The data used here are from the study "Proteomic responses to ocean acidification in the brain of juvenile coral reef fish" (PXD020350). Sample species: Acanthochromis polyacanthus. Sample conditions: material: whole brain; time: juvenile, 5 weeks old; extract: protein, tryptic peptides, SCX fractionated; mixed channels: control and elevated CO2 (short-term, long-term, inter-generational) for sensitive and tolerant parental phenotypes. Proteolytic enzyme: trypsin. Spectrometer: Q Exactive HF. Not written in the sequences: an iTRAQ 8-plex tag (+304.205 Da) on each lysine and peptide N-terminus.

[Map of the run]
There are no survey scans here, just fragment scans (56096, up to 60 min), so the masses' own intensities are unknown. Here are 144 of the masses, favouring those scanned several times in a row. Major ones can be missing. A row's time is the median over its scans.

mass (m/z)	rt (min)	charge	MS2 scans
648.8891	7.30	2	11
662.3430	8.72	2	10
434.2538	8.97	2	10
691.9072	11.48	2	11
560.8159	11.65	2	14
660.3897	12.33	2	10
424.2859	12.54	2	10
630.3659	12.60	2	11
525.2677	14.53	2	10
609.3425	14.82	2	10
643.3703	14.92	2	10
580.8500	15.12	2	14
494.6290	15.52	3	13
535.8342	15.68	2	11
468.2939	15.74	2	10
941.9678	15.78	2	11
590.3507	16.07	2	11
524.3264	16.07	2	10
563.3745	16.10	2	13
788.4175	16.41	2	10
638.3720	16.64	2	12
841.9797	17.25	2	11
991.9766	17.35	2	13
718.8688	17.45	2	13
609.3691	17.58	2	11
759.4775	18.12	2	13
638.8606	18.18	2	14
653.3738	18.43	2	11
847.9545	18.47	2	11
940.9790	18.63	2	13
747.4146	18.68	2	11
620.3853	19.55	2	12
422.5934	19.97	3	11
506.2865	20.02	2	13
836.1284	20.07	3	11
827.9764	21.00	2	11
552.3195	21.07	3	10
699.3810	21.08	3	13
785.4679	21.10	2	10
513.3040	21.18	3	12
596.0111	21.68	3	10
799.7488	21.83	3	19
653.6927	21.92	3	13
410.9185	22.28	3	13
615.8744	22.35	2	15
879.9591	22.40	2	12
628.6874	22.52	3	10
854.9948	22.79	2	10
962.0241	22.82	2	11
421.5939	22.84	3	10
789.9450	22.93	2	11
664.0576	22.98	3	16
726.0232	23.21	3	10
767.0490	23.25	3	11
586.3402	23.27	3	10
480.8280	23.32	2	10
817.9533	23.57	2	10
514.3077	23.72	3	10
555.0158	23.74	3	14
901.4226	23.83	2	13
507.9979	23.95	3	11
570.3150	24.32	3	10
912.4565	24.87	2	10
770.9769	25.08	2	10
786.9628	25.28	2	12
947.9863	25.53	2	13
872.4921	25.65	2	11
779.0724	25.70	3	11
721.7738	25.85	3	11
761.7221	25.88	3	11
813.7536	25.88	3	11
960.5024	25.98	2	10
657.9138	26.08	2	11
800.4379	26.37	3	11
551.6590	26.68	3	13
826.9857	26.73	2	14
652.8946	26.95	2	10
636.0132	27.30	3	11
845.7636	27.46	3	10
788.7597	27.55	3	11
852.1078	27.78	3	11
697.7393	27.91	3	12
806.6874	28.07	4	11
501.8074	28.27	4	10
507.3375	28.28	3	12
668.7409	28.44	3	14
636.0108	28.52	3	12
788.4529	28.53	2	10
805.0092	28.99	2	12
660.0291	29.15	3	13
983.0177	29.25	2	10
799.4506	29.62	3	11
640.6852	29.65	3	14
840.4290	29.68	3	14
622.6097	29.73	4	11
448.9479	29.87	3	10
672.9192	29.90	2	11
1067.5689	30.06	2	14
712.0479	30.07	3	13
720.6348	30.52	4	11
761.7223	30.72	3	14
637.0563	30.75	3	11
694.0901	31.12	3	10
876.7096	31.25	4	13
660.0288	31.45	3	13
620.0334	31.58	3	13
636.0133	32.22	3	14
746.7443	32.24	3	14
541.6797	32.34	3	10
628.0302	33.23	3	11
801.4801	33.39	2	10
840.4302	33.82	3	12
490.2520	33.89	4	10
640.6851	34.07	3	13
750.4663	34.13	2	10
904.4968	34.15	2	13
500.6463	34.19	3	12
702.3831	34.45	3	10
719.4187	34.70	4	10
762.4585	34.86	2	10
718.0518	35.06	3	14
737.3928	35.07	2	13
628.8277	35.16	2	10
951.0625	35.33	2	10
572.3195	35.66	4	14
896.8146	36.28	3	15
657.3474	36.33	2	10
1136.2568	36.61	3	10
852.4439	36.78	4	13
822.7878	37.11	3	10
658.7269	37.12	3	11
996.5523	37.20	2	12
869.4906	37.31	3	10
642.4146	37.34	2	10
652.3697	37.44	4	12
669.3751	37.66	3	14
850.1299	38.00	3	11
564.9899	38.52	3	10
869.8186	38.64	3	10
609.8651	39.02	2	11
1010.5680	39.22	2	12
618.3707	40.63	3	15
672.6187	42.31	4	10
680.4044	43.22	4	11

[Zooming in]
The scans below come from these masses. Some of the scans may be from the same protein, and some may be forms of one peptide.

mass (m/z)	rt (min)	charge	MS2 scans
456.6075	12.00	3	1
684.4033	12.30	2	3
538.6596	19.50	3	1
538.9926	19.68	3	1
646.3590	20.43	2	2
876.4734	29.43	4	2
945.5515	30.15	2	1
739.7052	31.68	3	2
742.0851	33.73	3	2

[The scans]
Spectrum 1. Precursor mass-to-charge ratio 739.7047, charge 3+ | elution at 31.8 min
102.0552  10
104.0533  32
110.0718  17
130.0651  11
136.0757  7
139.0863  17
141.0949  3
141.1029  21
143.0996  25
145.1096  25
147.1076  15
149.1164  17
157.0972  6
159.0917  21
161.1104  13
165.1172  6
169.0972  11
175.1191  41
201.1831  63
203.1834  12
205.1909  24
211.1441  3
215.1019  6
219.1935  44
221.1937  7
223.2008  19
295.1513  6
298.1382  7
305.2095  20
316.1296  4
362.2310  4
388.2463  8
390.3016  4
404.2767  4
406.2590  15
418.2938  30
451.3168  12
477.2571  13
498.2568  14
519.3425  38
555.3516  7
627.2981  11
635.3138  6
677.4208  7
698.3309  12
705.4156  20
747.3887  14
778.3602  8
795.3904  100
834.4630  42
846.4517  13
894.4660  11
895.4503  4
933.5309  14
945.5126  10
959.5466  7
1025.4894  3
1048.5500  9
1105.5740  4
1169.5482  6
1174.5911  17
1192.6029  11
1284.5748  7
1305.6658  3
Peak labels:
175.1191  y1
498.2568  y3
627.2981  y4
698.3309  y5
795.3904  y6
894.4660  y7
1025.4894  y8
1169.5482  y10
1284.5748  y11
406.2590  b1
519.3425  b2
705.4156  b3
834.4630  b4
933.5309  b5
1048.5500  b6
1105.5740  b7
1192.6029  b8
295.1513  y2-NH3
778.3602  y6-NH3
1174.5911  b8-H2O
1305.6658  b9-H2O
677.4208  a3
141.1029  internal PA-CO
169.0972  internal PA
215.1019  internal VD
298.1382  internal PAE
316.1296  internal WE
102.0552  imm. E
104.0533  imm. M
110.0718  imm. H
159.0917  imm. W
305.2095  tag ion
Matches:
1. TLWEVDGSMVPAEWHR: 99%

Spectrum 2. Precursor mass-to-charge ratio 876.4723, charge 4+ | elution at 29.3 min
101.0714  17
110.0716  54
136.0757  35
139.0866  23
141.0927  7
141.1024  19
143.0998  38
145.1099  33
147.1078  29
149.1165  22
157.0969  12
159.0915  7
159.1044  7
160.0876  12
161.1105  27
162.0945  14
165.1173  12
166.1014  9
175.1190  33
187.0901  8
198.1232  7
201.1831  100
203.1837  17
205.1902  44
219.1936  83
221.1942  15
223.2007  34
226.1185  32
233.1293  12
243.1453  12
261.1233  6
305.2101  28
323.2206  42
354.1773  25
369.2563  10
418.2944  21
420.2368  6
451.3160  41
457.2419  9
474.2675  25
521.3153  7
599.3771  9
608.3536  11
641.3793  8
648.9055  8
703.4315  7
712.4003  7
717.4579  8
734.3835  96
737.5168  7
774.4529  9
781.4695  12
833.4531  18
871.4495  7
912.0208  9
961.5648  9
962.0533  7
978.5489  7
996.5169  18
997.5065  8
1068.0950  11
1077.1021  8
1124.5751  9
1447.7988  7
Peak labels:
175.1190  y1
474.2675  y4
734.3835  y6
833.4531  y7
996.5169  y8
1124.5751  y9
737.5168  b1
369.2563  b1++
599.3771  b5++
648.9055  b6++
781.4695  b8++
521.3153  b8+++
912.0208  b10++
608.3536  b10+++
961.5648  b11++
641.3793  b11+++
1077.1021  b14++
457.2419  y4-NH3
1068.0950  b14-H2O++
354.1773  internal PQQ
101.0714  imm. Q
110.0716  imm. H
136.0757  imm. Y
305.2101  tag ion
Matches:
1. KFLAEVHQFNVSGSPQQYVPYPTTR at M+1: 90%

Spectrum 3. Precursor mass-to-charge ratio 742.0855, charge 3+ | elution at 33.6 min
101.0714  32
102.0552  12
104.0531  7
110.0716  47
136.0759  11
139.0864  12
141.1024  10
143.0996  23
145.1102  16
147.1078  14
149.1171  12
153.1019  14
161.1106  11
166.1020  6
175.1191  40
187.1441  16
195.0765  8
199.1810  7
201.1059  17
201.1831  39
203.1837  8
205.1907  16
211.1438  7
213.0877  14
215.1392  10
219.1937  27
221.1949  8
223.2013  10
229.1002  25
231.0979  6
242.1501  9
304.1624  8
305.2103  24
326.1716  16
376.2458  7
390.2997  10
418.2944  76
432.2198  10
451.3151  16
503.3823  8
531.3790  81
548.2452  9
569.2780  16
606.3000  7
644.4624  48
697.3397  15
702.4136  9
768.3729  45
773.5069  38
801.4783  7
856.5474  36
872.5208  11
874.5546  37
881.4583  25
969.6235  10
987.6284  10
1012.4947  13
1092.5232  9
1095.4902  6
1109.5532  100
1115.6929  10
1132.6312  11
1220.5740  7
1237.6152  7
Peak labels:
175.1191  y1
304.1624  y2
432.2198  y3
569.2780  y4
697.3397  y5
768.3729  y6
881.4583  y7
1012.4947  y8
1109.5532  y9
1237.6152  y10
418.2944  b1
531.3790  b2
644.4624  b3
773.5069  b4
874.5546  b5
987.6284  b6
1115.6929  b7
1092.5232  y9-NH3
1220.5740  y10-NH3
856.5474  b5-H2O
969.6235  b6-H2O
390.2997  a1
503.3823  a2
187.1441  internal TL-CO
201.1059  internal PM-CO
213.0877  internal ET-H2O
215.1392  internal TL
229.1002  internal PM
231.0979  internal ET
242.1501  internal LQ
101.0714  imm. Q
102.0552  imm. E
104.0531  imm. M
110.0716  imm. H
305.2103  tag ion
Matches:
1. ILIETLQPMIAQHQER: 99%

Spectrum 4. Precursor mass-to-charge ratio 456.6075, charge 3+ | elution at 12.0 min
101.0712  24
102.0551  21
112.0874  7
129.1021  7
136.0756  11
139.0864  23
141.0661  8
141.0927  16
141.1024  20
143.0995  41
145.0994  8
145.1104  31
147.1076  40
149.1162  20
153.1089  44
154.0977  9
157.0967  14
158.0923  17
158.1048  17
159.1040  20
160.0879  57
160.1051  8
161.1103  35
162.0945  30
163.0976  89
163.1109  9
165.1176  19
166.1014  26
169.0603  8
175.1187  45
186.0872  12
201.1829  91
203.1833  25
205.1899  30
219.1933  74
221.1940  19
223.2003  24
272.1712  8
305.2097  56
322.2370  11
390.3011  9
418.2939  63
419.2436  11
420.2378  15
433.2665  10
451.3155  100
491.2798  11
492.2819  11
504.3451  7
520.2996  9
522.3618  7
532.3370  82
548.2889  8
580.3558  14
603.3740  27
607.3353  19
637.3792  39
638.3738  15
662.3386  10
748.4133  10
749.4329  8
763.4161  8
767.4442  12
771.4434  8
Peak labels:
451.3155  y1
580.3558  y2
637.3792  y3
418.2939  b1
532.3370  b2
603.3740  b3
748.4133  y4-NH3
390.3011  a1
504.3451  a2
101.0712  imm. Q
102.0551  imm. E
305.2097  tag ion
Matches:
1. LNAQGEK: 99%

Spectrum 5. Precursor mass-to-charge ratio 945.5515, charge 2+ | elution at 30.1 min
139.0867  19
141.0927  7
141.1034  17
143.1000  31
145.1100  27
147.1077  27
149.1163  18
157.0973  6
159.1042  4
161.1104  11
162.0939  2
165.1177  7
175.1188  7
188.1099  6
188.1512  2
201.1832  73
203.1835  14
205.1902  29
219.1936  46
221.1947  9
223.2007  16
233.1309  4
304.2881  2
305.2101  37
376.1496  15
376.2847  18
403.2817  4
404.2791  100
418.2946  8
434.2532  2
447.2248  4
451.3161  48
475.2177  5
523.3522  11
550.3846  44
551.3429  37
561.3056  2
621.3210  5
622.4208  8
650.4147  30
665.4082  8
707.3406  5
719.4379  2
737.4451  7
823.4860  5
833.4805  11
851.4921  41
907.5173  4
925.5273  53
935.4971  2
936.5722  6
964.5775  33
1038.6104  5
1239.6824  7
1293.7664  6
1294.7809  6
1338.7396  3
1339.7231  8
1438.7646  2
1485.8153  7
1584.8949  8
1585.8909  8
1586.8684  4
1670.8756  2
Peak labels: nothing assigned
Matches: no confident match

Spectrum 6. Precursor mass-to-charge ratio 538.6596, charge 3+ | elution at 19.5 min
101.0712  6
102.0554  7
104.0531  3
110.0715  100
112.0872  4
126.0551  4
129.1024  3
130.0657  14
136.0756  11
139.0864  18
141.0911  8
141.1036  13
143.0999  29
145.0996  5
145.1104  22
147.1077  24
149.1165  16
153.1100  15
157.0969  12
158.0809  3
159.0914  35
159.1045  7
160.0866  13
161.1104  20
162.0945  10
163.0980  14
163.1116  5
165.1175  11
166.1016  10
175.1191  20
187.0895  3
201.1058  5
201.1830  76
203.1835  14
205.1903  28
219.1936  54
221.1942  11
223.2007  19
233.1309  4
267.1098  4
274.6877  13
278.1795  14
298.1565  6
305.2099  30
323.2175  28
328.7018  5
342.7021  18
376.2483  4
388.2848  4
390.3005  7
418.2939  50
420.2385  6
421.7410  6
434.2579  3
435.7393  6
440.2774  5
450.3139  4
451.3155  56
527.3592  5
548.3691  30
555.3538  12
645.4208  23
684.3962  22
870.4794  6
Peak labels:
451.3155  y1
548.3691  y2
274.6877  y2++
645.4208  y3
323.2175  y3++
418.2939  b1
555.3538  b2
278.1795  b2++
684.3962  b3
342.7021  b3++
870.4794  b4
435.7393  b4++
390.3005  a1
527.3592  a2
267.1098  internal HE
102.0554  imm. E
110.0715  imm. H
159.0914  imm. W
305.2099  tag ion
Matches:
1. IHEWVPPK: 99%

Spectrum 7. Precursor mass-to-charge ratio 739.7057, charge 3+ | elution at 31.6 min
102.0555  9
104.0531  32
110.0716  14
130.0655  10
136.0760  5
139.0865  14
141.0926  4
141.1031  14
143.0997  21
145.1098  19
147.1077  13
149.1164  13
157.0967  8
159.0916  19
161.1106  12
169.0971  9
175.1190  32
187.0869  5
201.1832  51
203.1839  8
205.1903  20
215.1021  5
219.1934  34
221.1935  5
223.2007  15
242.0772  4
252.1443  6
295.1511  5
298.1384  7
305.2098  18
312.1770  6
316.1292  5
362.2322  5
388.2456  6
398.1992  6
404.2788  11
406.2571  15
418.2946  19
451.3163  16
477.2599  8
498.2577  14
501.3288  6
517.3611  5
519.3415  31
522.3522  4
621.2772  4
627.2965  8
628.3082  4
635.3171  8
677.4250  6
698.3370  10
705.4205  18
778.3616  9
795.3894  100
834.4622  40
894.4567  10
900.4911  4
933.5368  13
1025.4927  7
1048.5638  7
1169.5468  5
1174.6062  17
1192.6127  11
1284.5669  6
The same precursor as scan 1 and at about the same time. Recurring here: that scan's y3, y4, y5, y6, y7, y8, y10 and y11.
Peak labels:
175.1190  y1
312.1770  y2
498.2577  y3
627.2965  y4
698.3370  y5
795.3894  y6
398.1992  y6++
894.4567  y7
1025.4927  y8
1169.5468  y10
1284.5669  y11
406.2571  b1
519.3415  b2
705.4205  b3
834.4622  b4
933.5368  b5
1048.5638  b6
1192.6127  b8
295.1511  y2-NH3
778.3616  y6-NH3
501.3288  b2-H2O
1174.6062  b8-H2O
677.4250  a3
141.1031  internal PA-CO
169.0971  internal PA
215.1021  internal VD
298.1384  internal PAE
316.1292  internal WE
621.2772  internal PAEWH
102.0555  imm. E
104.0531  imm. M
110.0716  imm. H
159.0916  imm. W
305.2098  tag ion
Matches:
1. TLWEVDGSMVPAEWHR: 99%

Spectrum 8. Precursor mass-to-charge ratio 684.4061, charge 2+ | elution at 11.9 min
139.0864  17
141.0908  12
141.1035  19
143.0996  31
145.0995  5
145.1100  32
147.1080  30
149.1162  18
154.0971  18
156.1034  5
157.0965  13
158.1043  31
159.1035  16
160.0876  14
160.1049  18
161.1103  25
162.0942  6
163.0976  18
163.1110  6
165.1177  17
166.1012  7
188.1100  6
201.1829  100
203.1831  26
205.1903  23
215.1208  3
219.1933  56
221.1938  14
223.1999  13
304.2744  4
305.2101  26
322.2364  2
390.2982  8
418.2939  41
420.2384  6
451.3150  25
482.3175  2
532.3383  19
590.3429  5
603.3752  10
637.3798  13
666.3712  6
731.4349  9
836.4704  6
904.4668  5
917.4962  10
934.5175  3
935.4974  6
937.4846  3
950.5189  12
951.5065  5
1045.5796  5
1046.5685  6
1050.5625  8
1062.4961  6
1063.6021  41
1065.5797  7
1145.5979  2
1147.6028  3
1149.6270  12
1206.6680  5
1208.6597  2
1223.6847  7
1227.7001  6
The same neutral mass as scan 4, in a different charge state and at about the same time. The peaks in common include scan 4's b1, b2, b3, y1 and y3.
Peak labels:
451.3150  y1
637.3798  y3
836.4704  y5
950.5189  y6
418.2939  b1
532.3383  b2
603.3752  b3
731.4349  b4
917.4962  b6
390.2982  a1
305.2101  tag ion
Matches:
1. LNAQGEK: 99%

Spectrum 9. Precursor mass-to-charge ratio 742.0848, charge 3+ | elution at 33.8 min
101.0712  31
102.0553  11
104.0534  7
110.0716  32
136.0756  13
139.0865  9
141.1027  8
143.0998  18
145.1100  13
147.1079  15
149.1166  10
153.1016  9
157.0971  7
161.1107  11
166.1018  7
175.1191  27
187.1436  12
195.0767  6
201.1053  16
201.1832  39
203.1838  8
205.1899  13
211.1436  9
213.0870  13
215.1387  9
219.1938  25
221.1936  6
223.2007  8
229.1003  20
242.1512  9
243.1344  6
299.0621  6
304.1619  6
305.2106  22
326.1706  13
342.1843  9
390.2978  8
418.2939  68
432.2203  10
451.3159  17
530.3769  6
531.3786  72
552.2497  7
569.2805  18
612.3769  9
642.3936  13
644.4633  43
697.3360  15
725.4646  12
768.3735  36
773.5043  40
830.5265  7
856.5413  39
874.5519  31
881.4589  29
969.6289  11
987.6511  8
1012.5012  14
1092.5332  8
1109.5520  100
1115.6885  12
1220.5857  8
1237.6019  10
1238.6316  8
Same precursor as scan 3 and at about the same time. Shared peaks include that scan's y3, y4, y5, y6, y7, y8, y9 and y10.
Peak labels:
175.1191  y1
304.1619  y2
432.2203  y3
569.2805  y4
697.3360  y5
768.3735  y6
881.4589  y7
1012.5012  y8
1109.5520  y9
1237.6019  y10
418.2939  b1
531.3786  b2
644.4633  b3
773.5043  b4
874.5519  b5
987.6511  b6
1115.6885  b7
552.2497  y4-NH3
1092.5332  y9-NH3
1220.5857  y10-NH3
856.5413  b5-H2O
969.6289  b6-H2O
390.2978  a1
187.1436  internal TL-CO
201.1053  internal PM-CO
215.1387  internal TL
229.1003  internal PM
242.1512  internal LQ
243.1344  internal IE
342.1843  internal PMI
101.0712  imm. Q
102.0553  imm. E
104.0534  imm. M
110.0716  imm. H
305.2106  tag ion
Matches:
1. ILIETLQPMIAQHQER: 99%

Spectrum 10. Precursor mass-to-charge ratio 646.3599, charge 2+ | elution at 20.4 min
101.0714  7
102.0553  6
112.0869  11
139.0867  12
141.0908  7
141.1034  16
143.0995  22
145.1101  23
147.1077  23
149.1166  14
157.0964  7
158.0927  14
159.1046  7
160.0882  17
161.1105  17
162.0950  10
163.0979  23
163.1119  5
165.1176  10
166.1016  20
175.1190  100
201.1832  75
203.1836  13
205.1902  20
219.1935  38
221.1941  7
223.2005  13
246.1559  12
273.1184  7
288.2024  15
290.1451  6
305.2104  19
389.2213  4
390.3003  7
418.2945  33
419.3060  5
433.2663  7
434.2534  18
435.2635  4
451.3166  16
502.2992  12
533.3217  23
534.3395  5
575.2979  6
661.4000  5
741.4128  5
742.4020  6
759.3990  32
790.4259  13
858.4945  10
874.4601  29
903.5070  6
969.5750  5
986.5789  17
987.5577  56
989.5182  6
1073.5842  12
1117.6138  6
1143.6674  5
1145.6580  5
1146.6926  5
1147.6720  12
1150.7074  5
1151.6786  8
Peak labels:
175.1190  y1
290.1451  y2
502.2992  y4
759.3990  y6
418.2945  b1
533.3217  b2
790.4259  b4
903.5070  b5
1117.6138  b7
158.0927  y1-NH3
273.1184  y2-NH3
390.3003  a1
101.0714  imm. Q
102.0553  imm. E
112.0869  imm. R-NH3
305.2104  tag ion
Matches:
1. IDQELVDR: 99%

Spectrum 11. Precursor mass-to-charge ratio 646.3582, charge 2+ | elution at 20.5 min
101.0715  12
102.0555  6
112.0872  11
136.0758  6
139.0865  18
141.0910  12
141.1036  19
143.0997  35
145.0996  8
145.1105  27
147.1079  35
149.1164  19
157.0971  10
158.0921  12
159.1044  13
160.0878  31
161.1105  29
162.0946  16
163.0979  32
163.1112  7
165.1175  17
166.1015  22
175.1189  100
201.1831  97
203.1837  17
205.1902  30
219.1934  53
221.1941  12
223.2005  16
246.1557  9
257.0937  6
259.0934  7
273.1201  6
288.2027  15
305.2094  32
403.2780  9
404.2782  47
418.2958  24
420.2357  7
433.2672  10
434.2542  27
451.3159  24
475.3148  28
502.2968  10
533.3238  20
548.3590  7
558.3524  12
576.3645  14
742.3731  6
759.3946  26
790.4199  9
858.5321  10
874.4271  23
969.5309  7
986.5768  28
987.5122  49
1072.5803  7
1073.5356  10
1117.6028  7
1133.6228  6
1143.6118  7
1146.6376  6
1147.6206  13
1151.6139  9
Same precursor as scan 10 and at about the same time. The peaks in common include scan 10's b1, b2, b4, b7, y1, y4 and y6.
Peak labels:
175.1189  y1
502.2968  y4
759.3946  y6
874.4271  y7
418.2958  b1
533.3238  b2
790.4199  b4
1117.6028  b7
158.0921  y1-NH3
273.1201  y2-NH3
742.3731  y6-NH3
101.0715  imm. Q
102.0555  imm. E
112.0872  imm. R-NH3
305.2094  tag ion
Matches:
1. IDQELVDR: 99%

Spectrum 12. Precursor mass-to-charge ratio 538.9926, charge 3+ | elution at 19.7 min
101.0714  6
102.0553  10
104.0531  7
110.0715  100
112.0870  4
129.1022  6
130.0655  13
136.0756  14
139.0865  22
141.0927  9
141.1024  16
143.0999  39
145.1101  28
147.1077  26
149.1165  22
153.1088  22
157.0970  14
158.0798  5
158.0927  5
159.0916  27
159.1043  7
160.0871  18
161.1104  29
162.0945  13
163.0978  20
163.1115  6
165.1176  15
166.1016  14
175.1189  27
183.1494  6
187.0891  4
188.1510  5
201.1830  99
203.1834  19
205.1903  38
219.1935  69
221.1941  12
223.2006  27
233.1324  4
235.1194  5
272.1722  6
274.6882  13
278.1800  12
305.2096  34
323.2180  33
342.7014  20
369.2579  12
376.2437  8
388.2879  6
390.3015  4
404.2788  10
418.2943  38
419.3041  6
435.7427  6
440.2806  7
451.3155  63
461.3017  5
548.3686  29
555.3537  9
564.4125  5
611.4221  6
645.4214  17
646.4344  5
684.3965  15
Peak labels:
451.3155  y1
548.3686  y2
274.6882  y2++
645.4214  y3
323.2180  y3++
418.2943  b1
555.3537  b2
278.1800  b2++
684.3965  b3
342.7014  b3++
435.7427  b4++
390.3015  a1
102.0553  imm. E
110.0715  imm. H
159.0916  imm. W
305.2096  tag ion
Matches:
1. IHEWVPPK at M+1: 99%

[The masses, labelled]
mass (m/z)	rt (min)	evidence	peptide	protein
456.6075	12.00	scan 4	LNAQGEK	Tryptophan--tRNA ligase, cytoplasmic (A0A3Q1F441)
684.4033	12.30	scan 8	LNAQGEK	Tryptophan--tRNA ligase, cytoplasmic (A0A3Q1F441)
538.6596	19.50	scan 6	IHEWVPPK	NADH dehydrogenase [ubiquinone] 1 alpha subcomplex subunit 12 (A0A3Q1GXI2)
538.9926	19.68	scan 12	IHEWVPPK at M+1	NADH dehydrogenase [ubiquinone] 1 alpha subcomplex subunit 12 (A0A3Q1GXI2)
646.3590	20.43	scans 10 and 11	IDQELVDR	Tryptophan--tRNA ligase, cytoplasmic (A0A3Q1F441)
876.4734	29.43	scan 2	KFLAEVHQFNVSGSPQQYVPYPTTR at M+1	NADH dehydrogenase [ubiquinone] 1 alpha subcomplex subunit 12 (A0A3Q1GXI2)
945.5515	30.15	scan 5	no label	-
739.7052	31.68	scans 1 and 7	TLWEVDGSMVPAEWHR	NADH dehydrogenase [ubiquinone] 1 alpha subcomplex subunit 12 (A0A3Q1GXI2)
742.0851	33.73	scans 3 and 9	ILIETLQPMIAQHQER	Tryptophan--tRNA ligase, cytoplasmic (A0A3Q1F441)

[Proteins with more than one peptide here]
- Scans 1, 2, 6, 7 and 12: 3 peptides of NADH dehydrogenase [ubiquinone] 1 alpha subcomplex subunit 12 (A0A3Q1GXI2). These scans cover residues 75-90, 109-133 and 136-143 of its 150 residues.
- Scans 3, 4, 8, 9, 10 and 11: 3 peptides of Tryptophan--tRNA ligase, cytoplasmic (A0A3Q1F441). These scans cover residues 21-27, 118-125 and 439-454 of its 476 residues.